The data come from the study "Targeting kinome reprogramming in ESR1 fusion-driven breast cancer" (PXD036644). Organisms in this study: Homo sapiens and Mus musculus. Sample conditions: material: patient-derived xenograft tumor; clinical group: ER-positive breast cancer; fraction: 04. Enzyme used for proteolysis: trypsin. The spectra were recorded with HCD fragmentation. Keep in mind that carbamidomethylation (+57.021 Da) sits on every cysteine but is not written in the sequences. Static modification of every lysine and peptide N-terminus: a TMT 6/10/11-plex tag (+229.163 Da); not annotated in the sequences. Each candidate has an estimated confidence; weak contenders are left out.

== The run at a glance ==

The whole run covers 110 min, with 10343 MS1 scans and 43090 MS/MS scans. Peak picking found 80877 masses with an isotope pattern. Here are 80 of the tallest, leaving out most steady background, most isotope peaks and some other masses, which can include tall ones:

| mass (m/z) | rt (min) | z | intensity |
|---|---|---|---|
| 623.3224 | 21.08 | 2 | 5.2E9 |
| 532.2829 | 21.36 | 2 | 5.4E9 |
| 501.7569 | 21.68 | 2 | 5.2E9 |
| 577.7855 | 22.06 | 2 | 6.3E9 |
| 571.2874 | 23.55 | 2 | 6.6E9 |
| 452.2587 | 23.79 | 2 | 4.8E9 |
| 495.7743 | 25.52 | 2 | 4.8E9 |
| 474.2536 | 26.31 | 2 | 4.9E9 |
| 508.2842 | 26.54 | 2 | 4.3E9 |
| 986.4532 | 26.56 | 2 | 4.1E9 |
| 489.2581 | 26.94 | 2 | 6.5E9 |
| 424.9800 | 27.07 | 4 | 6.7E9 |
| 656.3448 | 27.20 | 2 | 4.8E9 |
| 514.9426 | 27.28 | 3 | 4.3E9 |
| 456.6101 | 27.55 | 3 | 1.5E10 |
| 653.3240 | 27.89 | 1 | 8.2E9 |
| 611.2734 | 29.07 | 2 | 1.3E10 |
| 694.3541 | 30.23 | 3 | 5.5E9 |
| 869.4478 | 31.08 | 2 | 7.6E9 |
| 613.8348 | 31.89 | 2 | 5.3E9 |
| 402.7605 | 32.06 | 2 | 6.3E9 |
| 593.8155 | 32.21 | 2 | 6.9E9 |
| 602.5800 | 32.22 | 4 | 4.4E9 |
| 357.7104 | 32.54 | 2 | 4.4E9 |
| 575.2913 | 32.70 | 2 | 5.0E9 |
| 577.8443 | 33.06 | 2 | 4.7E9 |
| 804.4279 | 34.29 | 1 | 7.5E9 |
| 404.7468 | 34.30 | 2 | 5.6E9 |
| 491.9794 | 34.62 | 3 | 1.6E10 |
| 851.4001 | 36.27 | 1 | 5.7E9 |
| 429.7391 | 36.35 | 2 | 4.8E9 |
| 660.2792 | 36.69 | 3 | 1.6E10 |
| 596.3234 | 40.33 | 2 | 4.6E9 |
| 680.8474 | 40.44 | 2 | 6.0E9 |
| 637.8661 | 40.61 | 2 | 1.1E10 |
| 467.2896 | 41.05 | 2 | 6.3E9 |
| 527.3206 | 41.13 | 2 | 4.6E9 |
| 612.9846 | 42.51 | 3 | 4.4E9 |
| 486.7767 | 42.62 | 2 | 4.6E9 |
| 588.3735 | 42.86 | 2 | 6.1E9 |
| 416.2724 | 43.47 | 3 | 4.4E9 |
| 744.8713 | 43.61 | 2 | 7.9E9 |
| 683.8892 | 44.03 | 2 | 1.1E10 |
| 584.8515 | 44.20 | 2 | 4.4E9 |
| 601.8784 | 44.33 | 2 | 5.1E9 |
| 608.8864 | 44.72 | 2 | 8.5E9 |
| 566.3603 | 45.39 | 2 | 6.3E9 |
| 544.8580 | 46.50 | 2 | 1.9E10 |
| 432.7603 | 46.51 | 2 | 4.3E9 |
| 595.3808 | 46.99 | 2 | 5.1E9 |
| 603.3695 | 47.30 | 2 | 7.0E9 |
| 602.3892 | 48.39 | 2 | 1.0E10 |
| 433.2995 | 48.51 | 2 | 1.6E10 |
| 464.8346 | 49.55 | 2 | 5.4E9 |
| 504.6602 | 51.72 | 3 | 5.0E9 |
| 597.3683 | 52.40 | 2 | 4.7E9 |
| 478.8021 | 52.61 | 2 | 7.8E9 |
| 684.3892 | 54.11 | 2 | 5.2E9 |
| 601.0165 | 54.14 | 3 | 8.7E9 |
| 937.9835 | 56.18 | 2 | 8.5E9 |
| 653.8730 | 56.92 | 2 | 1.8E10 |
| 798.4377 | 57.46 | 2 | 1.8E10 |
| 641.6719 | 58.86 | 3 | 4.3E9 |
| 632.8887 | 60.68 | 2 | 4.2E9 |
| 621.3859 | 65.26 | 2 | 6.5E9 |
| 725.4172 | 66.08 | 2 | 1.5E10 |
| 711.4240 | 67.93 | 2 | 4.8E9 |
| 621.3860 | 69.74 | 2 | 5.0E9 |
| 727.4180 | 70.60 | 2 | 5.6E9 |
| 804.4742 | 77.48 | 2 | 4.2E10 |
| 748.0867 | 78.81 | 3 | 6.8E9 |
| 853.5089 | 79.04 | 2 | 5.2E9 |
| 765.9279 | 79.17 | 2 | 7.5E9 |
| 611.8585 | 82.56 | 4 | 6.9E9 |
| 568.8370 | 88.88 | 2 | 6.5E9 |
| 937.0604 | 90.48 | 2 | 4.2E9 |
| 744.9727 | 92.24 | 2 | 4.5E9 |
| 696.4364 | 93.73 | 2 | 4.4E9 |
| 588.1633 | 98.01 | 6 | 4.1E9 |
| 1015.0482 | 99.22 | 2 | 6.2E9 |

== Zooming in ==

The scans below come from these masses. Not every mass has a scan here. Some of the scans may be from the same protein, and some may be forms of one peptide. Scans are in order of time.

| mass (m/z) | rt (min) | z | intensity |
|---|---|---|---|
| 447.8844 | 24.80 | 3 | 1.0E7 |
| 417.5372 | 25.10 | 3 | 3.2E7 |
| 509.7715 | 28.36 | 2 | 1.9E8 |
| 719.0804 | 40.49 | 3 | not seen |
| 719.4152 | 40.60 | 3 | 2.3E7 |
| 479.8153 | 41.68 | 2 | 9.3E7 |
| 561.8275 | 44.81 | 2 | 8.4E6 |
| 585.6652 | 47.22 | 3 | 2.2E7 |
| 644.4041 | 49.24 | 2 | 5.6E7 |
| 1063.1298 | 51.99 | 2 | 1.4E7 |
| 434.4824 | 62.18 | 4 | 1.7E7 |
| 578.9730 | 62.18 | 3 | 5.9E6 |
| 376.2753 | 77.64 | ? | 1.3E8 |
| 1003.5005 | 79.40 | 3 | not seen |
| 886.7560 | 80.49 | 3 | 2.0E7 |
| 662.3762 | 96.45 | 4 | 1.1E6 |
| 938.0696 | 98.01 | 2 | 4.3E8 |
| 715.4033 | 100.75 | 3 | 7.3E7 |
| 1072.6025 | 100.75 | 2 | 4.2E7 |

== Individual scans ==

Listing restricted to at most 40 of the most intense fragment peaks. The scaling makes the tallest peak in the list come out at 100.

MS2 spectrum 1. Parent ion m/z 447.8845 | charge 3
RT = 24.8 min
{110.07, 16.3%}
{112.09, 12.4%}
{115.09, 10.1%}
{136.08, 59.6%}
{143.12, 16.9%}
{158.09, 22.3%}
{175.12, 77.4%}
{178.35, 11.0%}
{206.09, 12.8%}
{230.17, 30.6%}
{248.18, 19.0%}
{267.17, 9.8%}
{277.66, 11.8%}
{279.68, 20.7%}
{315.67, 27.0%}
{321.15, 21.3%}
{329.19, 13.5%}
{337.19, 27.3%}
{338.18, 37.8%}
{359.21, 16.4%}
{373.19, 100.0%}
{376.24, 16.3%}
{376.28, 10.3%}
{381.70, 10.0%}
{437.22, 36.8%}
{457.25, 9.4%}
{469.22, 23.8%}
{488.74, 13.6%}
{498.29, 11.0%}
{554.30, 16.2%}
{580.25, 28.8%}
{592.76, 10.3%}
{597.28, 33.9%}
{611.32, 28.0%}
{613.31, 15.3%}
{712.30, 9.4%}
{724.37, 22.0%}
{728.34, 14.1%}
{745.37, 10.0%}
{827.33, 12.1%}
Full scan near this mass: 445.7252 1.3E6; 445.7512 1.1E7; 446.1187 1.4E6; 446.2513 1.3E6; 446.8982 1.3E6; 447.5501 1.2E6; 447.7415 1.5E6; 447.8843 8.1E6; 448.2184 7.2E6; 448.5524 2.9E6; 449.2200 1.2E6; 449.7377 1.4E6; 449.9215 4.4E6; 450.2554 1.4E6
Proposed sequence: ERDDQMYR, secure
Interpreted peaks:
175.12 y1
338.18 y2
469.22 y3
597.28 y4
712.30 y5
827.33 y6
359.21 b1
315.67 b3(2+)
745.37 b4
373.19 b4(2+)
437.22 b5(2+)
158.09 y1-NH3
321.15 y2-NH3
580.25 y4-NH3
498.29 b2-NH3
613.31 b3-NH3
728.34 b4-NH3
112.09 imm R-NH3
136.08 imm Y
230.17 tag ion

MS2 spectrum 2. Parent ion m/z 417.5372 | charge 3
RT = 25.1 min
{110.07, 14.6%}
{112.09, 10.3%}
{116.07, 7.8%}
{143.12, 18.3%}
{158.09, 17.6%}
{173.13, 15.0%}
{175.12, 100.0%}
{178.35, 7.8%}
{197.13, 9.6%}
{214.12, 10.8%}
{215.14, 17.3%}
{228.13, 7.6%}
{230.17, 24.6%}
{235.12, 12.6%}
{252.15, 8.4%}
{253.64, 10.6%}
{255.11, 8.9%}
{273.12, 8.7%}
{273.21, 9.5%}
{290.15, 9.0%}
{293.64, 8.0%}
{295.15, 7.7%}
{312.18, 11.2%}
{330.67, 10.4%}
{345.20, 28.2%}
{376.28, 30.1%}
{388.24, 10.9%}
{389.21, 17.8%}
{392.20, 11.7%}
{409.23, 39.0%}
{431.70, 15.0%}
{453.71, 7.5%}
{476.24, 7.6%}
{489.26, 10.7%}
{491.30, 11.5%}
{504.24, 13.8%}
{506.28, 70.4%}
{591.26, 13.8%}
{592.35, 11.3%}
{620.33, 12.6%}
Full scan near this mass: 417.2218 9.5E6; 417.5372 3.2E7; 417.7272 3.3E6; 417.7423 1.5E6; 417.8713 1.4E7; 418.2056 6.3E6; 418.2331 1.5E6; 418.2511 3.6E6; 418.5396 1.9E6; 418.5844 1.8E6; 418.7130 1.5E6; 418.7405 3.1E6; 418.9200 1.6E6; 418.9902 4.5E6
Proposed sequence: DMDRDVDR, secure
Interpreted peaks:
175.12 y1
290.15 y2
389.21 y3
504.24 y4
330.67 y5(2+)
453.71 y7(2+)
345.20 b1
476.24 b2
591.26 b3
431.70 b5(2+)
158.09 y1-NH3
273.12 y2-NH3
112.09 imm R-NH3
230.17 tag ion

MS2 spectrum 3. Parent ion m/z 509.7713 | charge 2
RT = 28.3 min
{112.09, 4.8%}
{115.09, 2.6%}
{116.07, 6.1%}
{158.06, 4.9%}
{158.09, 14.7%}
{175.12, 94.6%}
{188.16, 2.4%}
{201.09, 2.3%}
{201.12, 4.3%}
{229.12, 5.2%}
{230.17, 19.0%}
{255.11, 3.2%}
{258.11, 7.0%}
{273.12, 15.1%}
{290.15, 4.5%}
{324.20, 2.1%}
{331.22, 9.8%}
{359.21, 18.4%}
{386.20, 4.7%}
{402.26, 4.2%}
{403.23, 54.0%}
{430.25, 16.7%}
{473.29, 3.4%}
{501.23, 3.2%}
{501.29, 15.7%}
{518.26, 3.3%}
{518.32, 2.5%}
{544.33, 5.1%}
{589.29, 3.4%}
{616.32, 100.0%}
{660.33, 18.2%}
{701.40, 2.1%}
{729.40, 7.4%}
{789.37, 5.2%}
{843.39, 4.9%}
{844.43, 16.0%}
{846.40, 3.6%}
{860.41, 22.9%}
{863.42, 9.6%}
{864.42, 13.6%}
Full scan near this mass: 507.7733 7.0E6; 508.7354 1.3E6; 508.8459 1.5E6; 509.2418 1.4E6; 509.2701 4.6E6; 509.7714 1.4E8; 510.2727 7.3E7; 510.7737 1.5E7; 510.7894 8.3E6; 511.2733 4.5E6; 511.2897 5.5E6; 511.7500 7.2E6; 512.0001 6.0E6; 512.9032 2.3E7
Proposed sequence: EAADLDR, secure
Interpreted peaks:
175.12 y1
290.15 y2
403.23 y3
518.26 y4
589.29 y5
660.33 y6
359.21 b1
430.25 b2
501.29 b3
616.32 b4
729.40 b5
844.43 b6
158.09 y1-NH3
273.12 y2-NH3
386.20 y3-NH3
501.23 y4-NH3
331.22 a1
402.26 a2
473.29 a3
701.40 a5
201.12 int(DL-CO)
229.12 int(DL)
258.11 int(AAD)
112.09 imm R-NH3
230.17 tag ion

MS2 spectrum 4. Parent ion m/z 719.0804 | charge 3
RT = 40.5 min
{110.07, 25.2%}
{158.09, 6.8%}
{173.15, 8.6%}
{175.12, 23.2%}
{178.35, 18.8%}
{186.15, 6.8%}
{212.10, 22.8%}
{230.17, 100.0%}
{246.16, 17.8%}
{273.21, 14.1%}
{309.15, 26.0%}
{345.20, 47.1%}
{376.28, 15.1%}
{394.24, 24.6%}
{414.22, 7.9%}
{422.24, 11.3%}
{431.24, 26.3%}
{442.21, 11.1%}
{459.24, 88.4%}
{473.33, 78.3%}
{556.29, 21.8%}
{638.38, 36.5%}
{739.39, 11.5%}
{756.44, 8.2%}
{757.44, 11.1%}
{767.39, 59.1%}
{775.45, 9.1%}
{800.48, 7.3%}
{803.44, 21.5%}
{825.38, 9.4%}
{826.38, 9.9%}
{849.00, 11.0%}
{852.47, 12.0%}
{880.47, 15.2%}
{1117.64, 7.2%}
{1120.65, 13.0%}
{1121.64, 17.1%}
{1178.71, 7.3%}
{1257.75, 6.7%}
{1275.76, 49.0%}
Proposed sequence: DNPPNIPSSSSKPK, secure
Interpreted peaks:
376.28 y1
473.33 y2
1178.71 y7
1275.76 y8
638.38 y8(2+)
800.48 y11(2+)
849.00 y12(2+)
345.20 b1
459.24 b2
556.29 b3
767.39 b5
880.47 b6
1257.75 y8-H2O
442.21 b2-NH3
431.24 a2
739.39 a5
852.47 a6
212.10 int(NP)
309.15 int(NPP)
422.24 int(PPNI)
803.44 int(PSSSSK)
230.17 tag ion

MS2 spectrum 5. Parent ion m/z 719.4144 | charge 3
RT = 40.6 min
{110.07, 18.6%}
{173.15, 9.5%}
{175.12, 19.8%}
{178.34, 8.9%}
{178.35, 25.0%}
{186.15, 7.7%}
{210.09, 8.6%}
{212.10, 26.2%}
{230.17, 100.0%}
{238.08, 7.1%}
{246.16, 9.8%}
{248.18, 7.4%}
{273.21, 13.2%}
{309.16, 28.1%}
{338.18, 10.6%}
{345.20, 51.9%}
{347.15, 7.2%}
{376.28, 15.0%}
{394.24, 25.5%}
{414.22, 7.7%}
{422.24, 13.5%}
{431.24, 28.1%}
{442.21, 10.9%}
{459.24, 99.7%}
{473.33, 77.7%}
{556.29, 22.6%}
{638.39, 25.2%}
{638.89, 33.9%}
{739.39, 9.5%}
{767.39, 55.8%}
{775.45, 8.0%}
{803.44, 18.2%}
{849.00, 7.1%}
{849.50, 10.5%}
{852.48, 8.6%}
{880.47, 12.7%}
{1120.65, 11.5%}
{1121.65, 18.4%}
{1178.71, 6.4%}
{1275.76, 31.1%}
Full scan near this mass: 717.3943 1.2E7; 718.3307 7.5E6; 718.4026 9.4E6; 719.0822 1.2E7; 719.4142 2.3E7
Proposed sequence: DNPPNIPSSSSKPK via the M+1 peak, secure
Interpreted peaks:
376.28 y1
473.33 y2
1178.71 y7
1275.76 y8
638.39 y8(2+)
849.00 y12(2+)
345.20 b1
459.24 b2
556.29 b3
767.39 b5
880.47 b6
442.21 b2-NH3
431.24 a2
739.39 a5
852.48 a6
212.10 int(NP)
309.16 int(NPP)
422.24 int(PPNI)
803.44 int(PSSSSK)
230.17 tag ion
638.89 y8(2+)+i
849.50 y12(2+)+i

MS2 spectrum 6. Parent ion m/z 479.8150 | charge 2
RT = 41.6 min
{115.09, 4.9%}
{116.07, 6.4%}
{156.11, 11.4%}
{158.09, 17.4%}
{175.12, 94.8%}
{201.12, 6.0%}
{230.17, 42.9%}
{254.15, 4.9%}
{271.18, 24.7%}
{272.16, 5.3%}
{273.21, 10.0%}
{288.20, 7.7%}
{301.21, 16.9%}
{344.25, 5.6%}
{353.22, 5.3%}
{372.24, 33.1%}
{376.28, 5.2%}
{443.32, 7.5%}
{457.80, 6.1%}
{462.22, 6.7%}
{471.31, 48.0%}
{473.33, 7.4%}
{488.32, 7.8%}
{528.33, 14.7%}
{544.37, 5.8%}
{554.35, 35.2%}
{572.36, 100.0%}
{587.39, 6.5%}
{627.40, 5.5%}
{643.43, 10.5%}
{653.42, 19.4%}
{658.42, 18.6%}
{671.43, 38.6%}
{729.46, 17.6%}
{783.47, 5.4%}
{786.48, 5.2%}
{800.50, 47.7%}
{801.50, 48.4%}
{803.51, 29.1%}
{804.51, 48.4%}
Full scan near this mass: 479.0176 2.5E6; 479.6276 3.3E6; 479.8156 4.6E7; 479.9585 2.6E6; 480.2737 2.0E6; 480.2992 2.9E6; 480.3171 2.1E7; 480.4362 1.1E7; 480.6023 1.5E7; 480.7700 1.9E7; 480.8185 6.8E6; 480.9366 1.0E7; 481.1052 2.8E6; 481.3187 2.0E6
Proposed sequence: ALGTVLR, uncertain; AASIVLR, outside chance; AASLVIR, outside chance
Interpreted peaks for the first candidate:
175.12 y1
288.20 y2
488.32 y4
658.42 y6
301.21 b1
471.31 b3
572.36 b4
671.43 b5
158.09 y1-NH3
271.18 y2-NH3
554.35 b4-H2O
653.42 b5-H2O
273.21 a1
443.32 a3
544.37 a4
643.43 a5
201.12 int(TV)
254.15 int(LGT-H2O)
272.16 int(LGT)
230.17 tag ion

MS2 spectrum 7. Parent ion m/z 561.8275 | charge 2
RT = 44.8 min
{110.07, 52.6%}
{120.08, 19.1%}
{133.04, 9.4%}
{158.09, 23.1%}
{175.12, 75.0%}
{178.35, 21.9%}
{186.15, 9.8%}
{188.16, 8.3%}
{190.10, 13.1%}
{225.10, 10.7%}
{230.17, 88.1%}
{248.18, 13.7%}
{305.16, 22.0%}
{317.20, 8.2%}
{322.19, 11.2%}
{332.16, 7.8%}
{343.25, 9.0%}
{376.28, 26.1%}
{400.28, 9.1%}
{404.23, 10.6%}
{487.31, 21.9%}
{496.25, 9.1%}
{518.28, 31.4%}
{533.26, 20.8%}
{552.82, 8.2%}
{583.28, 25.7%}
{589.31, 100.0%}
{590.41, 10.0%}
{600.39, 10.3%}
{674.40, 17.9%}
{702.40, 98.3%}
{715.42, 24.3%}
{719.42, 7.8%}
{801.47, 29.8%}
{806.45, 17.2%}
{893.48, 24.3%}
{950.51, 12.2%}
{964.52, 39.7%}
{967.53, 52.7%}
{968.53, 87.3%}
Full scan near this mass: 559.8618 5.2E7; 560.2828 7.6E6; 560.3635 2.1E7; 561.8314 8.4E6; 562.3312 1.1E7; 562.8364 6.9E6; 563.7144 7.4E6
Proposed sequence: SSNALVFR, secure
Interpreted peaks:
175.12 y1
322.19 y2
719.42 y6
806.45 y7
317.20 b1
404.23 b2
518.28 b3
589.31 b4
702.40 b5
801.47 b6
158.09 y1-NH3
305.16 y2-NH3
674.40 a5
552.82 precursor-H2O(2+)
120.08 imm F
230.17 tag ion

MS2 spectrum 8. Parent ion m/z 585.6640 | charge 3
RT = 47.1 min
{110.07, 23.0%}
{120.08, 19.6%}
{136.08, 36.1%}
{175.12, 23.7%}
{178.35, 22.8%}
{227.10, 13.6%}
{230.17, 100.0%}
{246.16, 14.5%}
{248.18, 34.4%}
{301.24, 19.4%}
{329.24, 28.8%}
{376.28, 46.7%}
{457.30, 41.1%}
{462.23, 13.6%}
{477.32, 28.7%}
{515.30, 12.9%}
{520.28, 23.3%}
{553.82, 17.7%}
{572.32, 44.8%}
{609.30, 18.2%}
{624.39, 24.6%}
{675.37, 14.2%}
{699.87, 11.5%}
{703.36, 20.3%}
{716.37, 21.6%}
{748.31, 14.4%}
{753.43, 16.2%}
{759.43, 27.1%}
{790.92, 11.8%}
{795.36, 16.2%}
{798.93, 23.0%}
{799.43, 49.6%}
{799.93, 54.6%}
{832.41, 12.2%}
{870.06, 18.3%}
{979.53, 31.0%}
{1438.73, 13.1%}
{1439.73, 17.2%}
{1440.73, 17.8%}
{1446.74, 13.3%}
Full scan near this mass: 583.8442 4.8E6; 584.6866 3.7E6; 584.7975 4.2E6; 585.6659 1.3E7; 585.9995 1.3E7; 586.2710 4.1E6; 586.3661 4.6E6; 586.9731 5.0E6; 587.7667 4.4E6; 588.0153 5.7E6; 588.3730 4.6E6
Proposed sequence: VQYRPEEFTK, secure
Interpreted peaks:
376.28 y1
477.32 y2
624.39 y3
753.43 y4
979.53 y6
329.24 b1
457.30 b2
759.43 b4-NH3
301.24 a1
120.08 imm F
136.08 imm Y
230.17 tag ion

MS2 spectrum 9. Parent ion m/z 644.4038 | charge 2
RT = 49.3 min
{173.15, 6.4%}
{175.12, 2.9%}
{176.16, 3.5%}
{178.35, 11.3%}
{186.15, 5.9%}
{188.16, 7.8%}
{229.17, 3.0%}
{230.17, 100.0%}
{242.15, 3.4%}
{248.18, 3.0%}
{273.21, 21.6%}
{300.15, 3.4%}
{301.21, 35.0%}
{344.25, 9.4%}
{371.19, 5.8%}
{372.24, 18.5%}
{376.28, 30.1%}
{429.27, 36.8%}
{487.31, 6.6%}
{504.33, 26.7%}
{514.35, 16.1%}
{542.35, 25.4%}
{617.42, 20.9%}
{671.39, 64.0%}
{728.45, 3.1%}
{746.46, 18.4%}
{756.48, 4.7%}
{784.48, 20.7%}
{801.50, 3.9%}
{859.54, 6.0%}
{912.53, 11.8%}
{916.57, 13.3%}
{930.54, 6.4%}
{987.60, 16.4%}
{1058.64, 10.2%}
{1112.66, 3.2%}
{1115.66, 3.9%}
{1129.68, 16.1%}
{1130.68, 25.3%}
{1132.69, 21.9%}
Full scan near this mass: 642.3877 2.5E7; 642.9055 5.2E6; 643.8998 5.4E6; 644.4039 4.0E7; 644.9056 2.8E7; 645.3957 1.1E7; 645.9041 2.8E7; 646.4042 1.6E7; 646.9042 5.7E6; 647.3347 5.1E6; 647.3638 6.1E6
Proposed sequence: AAGIEIQK, secure
Interpreted peaks:
376.28 y1
504.33 y2
617.42 y3
746.46 y4
859.54 y5
916.57 y6
987.60 y7
301.21 b1
372.24 b2
429.27 b3
542.35 b4
671.39 b5
784.48 b6
912.53 b7
487.31 y2-NH3
728.45 y4-H2O
273.21 a1
344.25 a2
514.35 a4
756.48 a6
242.15 int(IQ)
300.15 int(GIE)
371.19 int(EIQ)
230.17 tag ion

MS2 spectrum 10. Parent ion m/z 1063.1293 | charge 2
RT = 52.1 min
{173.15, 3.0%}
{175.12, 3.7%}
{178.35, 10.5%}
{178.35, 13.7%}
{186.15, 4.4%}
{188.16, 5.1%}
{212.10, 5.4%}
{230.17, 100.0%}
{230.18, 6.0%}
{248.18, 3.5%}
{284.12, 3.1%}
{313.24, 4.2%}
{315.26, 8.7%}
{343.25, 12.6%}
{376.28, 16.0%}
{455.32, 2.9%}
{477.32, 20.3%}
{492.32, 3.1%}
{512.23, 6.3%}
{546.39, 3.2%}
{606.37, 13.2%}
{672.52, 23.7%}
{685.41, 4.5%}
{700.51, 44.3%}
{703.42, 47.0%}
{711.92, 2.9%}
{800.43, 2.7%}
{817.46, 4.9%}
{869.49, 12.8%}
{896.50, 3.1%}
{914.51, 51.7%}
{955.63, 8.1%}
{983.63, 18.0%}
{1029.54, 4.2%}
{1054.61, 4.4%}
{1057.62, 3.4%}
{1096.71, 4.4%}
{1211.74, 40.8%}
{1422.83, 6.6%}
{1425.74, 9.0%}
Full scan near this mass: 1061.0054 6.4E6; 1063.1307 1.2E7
Proposed sequence: LKPGEIDPNPETK, secure
Interpreted peaks:
376.28 y1
477.32 y2
606.37 y3
703.42 y4
817.46 y5
914.51 y6
1029.54 y7
1425.74 y11
343.25 b1
700.51 b2
983.63 b5
1096.71 b6
1211.74 b7
1422.83 b9
711.92 b9(2+)
685.41 y4-H2O
800.43 y5-NH3
896.50 y6-H2O
315.26 a1
672.52 a2
955.63 a5
1054.61 precursor-NH3(2+)
212.10 int(PN)
284.12 int(PGE)
455.32 int(KP)
512.23 int(PGEID)
230.17 tag ion

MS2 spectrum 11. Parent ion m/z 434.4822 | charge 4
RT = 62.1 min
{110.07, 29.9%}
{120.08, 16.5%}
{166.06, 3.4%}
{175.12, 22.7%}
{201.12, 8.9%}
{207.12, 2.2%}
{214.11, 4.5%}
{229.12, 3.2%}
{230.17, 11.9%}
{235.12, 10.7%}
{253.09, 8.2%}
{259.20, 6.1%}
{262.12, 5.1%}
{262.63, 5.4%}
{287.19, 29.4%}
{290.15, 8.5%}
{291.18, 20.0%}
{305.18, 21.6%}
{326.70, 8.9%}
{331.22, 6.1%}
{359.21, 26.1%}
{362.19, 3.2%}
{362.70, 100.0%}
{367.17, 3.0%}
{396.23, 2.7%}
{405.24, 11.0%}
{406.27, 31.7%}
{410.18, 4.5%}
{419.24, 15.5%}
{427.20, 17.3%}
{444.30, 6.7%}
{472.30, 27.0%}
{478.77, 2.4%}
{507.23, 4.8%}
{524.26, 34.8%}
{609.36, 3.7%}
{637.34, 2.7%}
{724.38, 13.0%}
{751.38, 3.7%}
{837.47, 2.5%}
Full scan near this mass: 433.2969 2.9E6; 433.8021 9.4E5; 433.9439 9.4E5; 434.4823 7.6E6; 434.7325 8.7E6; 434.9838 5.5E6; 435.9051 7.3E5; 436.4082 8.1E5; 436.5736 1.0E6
Proposed sequence: ELHDLFNLPHDR, secure
Interpreted peaks:
175.12 y1
290.15 y2
427.20 y3
214.11 y3(2+)
524.26 y4
262.63 y4(2+)
637.34 y5
751.38 y6
359.21 b1
472.30 b2
609.36 b3
305.18 b3(2+)
724.38 b4
362.70 b4(2+)
837.47 b5
419.24 b5(2+)
410.18 y3-NH3
507.23 y4-NH3
331.22 a1
444.30 a2
201.12 int(DL-CO)
207.12 int(PH-CO)
229.12 int(DL)
235.12 int(PH)
253.09 int(HD)
262.12 int(FN)
110.07 imm H
120.08 imm F
230.17 tag ion

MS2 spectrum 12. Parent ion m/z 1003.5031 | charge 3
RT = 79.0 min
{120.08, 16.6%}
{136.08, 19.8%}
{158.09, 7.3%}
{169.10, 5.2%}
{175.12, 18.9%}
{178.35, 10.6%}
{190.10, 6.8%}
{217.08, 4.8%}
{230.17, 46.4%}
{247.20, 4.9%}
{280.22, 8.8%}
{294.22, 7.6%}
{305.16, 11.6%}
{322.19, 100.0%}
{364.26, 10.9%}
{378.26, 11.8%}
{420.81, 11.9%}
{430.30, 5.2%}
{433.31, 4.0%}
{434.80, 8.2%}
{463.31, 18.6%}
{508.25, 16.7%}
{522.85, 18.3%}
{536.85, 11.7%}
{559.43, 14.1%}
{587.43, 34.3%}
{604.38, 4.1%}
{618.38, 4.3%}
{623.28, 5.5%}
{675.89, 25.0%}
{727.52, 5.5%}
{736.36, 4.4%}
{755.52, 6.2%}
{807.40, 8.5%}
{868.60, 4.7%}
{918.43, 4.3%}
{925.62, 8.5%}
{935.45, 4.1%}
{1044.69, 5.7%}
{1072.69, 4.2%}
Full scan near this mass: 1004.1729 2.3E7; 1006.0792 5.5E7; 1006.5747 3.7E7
Proposed sequence: KPALGFYDTSEENYQALDADFR, secure
Interpreted peaks:
175.12 y1
322.19 y2
508.25 y4
623.28 y5
736.36 y6
807.40 y7
935.45 y8
587.43 b1
294.22 b1(2+)
755.52 b3
378.26 b3(2+)
868.60 b4
434.80 b4(2+)
925.62 b5
463.31 b5(2+)
1072.69 b6
536.85 b6(2+)
618.38 b7(2+)
675.89 b8(2+)
158.09 y1-NH3
305.16 y2-NH3
918.43 y8-NH3
559.43 a1
727.52 a3
1044.69 a6
169.10 int(PA)
217.08 int(DT)
120.08 imm F
136.08 imm Y
230.17 tag ion

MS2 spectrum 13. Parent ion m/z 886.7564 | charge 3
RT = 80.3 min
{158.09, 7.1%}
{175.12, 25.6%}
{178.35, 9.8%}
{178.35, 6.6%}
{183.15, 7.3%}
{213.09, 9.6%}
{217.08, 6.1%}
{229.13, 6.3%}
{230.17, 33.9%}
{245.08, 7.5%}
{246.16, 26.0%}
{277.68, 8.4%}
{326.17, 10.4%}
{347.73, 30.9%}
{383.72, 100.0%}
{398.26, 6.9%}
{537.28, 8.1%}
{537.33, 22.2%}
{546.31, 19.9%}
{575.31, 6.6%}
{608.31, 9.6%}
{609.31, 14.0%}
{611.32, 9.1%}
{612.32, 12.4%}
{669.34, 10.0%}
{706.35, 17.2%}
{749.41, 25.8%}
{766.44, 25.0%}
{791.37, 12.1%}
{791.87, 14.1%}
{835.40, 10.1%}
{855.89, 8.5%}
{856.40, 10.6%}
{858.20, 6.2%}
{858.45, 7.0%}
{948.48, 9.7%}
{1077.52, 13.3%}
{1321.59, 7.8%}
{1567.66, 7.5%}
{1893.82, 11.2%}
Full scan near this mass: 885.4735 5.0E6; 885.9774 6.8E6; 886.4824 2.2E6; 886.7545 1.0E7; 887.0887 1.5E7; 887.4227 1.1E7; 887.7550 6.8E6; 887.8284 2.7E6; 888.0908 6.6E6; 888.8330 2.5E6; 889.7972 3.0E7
Proposed sequence: PARPDPIDMDEDELEMLSEAR, secure
Interpreted peaks:
175.12 y1
246.16 y2
575.31 y5
706.35 y6
835.40 y7
948.48 y8
1077.52 y9
1321.59 y11
1567.66 y13
398.26 b2
277.68 b3(2+)
766.44 b5
383.72 b5(2+)
546.31 b8(2+)
669.34 b10(2+)
791.37 b12(2+)
855.89 b13(2+)
158.09 y1-NH3
229.13 y2-NH3
537.33 b3-NH3
749.41 b5-NH3
213.09 int(PD)
217.08 int(SE)
245.08 int(DE)
326.17 int(DPI)
230.17 tag ion
791.87 b12(2+)+i
856.40 b13(2+)+i

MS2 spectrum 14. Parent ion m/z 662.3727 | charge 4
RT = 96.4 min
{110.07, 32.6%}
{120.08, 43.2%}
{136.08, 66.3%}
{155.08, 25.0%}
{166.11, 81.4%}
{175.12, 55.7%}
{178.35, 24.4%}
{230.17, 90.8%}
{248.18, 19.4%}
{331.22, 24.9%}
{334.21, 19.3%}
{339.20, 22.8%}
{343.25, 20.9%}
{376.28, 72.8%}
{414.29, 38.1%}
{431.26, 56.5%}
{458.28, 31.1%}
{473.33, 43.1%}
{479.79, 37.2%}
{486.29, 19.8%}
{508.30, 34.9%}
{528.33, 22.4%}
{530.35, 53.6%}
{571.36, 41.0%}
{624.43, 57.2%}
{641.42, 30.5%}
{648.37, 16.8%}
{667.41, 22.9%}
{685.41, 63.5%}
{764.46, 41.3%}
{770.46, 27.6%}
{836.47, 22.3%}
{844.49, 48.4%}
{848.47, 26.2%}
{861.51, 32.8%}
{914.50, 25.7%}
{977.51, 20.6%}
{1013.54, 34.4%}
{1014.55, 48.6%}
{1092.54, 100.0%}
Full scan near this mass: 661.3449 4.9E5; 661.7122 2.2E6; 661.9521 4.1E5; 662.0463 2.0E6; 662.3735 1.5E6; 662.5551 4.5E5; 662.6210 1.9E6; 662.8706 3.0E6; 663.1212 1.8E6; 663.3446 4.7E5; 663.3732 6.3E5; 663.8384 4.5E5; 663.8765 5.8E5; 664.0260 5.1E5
Proposed sequence: EVINYEDIEALIGPPPHGPK, probable
Interpreted peaks:
376.28 y1
473.33 y2
530.35 y3
667.41 y4
334.21 y4(2+)
764.46 y5
861.51 y6
431.26 y6(2+)
479.79 y7(2+)
508.30 y8(2+)
339.20 y8(3+)
458.28 b2
571.36 b3
685.41 b4
848.47 b5
977.51 b6
1092.54 b7
844.49 y6-NH3
331.22 a1
155.08 int(GP)
110.07 imm H
136.08 imm Y
230.17 tag ion

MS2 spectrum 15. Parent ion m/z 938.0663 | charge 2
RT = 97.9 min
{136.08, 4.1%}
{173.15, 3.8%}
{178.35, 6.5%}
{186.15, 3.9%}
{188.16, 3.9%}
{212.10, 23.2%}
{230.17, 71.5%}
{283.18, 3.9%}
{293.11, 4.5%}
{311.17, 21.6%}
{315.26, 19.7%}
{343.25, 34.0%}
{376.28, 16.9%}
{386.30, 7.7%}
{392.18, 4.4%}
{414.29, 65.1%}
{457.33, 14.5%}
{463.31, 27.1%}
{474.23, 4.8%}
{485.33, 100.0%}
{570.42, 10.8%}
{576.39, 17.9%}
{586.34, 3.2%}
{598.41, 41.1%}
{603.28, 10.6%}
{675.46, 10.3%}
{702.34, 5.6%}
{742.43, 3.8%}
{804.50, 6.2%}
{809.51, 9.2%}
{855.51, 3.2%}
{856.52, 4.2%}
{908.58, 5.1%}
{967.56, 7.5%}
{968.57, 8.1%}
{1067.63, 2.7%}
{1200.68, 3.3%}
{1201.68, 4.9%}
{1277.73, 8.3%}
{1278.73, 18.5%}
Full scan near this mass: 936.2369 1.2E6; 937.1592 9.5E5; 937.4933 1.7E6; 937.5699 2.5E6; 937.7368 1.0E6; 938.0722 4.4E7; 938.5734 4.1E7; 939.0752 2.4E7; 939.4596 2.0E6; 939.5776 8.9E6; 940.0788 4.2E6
Proposed sequence: LAALPNVYEVISK, secure
Interpreted peaks:
376.28 y1
463.31 y2
576.39 y3
675.46 y4
804.50 y5
967.56 y6
1277.73 y9
343.25 b1
414.29 b2
485.33 b3
598.41 b4
809.51 b6
908.58 b7
1200.68 b9
315.26 a1
386.30 a2
457.33 a3
570.42 a4
212.10 int(PN)
293.11 int(YE)
311.17 int(PNV)
392.18 int(VYE)
474.23 int(PNVY)
603.28 int(PNVYE)
702.34 int(PNVYEV)
136.08 imm Y
230.17 tag ion
968.57 y6+i

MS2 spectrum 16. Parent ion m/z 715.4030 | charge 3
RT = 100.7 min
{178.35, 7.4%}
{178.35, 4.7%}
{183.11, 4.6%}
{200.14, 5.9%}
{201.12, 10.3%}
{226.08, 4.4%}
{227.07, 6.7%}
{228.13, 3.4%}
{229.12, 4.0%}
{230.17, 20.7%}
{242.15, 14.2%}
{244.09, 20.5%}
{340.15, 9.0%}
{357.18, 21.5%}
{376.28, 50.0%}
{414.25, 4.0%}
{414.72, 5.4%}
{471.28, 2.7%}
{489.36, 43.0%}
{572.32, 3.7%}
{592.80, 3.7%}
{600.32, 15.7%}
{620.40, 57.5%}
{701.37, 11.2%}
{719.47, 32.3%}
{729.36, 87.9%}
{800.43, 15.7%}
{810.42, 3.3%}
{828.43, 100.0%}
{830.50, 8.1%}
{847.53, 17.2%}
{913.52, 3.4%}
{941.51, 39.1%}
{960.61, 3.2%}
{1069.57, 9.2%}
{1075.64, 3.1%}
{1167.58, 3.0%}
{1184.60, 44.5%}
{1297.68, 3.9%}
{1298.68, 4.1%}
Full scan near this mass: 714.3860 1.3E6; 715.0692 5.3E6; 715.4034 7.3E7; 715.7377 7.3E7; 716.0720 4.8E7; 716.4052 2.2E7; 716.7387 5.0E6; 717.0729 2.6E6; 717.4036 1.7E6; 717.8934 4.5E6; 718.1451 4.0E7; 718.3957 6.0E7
Proposed sequence: PSGEEVLQDIQVMLK, secure
Interpreted peaks:
376.28 y1
489.36 y2
620.40 y3
719.47 y4
847.53 y5
960.61 y6
1075.64 y7
414.25 b2
471.28 b3
600.32 b4
729.36 b5
828.43 b6
941.51 b7
1069.57 b8
1184.60 b9
1297.68 b10
830.50 y5-NH3
810.42 b6-H2O
1167.58 b9-NH3
572.32 a4
701.37 a5
800.43 a6
913.52 a7
200.14 int(QV-CO)
201.12 int(EV-CO)
228.13 int(QV)
229.12 int(EV)
242.15 int(LQ)
244.09 int(QD)
357.18 int(LQD)
230.17 tag ion
1298.68 b10+i

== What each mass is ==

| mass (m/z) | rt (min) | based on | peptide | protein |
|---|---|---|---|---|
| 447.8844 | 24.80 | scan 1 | ERDDQMYR | SPG7 |
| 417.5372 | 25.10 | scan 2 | DMDRDVDR | YLPM1 |
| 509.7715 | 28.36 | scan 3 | EAADLDR | Lamc1 |
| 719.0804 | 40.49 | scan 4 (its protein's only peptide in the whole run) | DNPPNIPSSSSKPK | OXA1L (rests on one peptide) |
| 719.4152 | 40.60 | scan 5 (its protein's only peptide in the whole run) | DNPPNIPSSSSKPK via the M+1 peak | OXA1L (rests on one peptide) |
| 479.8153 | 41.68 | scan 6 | ALGTVLR (only a guess) | - |
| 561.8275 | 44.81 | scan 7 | SSNALVFR | UFSP2 |
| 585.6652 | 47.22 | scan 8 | VQYRPEEFTK | DLG5 |
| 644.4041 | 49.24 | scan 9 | AAGIEIQK | CDC5L |
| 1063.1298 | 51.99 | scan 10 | LKPGEIDPNPETK | CDC5L |
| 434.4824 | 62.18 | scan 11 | ELHDLFNLPHDR | UFSP2 |
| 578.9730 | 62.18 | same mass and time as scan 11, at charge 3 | ELHDLFNLPHDR | UFSP2 |
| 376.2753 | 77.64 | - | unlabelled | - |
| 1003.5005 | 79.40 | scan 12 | KPALGFYDTSEENYQALDADFR | CDC5L |
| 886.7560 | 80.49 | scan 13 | PARPDPIDMDEDELEMLSEAR | CDC5L |
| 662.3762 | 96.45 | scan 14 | EVINYEDIEALIGPPPHGPK | SPG7 |
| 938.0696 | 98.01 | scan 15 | LAALPNVYEVISK | MCM5 |
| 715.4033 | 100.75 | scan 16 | PSGEEVLQDIQVMLK | MCM5 |
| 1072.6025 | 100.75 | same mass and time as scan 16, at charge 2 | PSGEEVLQDIQVMLK | MCM5 |

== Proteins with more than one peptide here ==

- Scans 1 and 14: 2 peptides of Mitochondrial inner membrane m-AAA protease component paraplegin (SPG7, Q9UQ90, Homo sapiens). These scans cover residues 132-139 and 736-755 of its 795 residues.
- Scans 7 and 11: 2 peptides of Ufm1-specific protease 2 (UFSP2, Q9NUQ7, Homo sapiens). These scans cover residues 47-54 and 229-240 of its 469 residues.
- Scans 9, 10, 12 and 13: 4 peptides of Cell division cycle 5-like protein (CDC5L, Q99459, Homo sapiens). These scans cover residues 123-156, 193-200 and 219-240 of its 802 residues.
- Scans 15 and 16: 2 peptides of DNA replication licensing factor MCM5 (MCM5, P33992, Homo sapiens). These scans cover residues 115-129 and 325-337 of its 734 residues.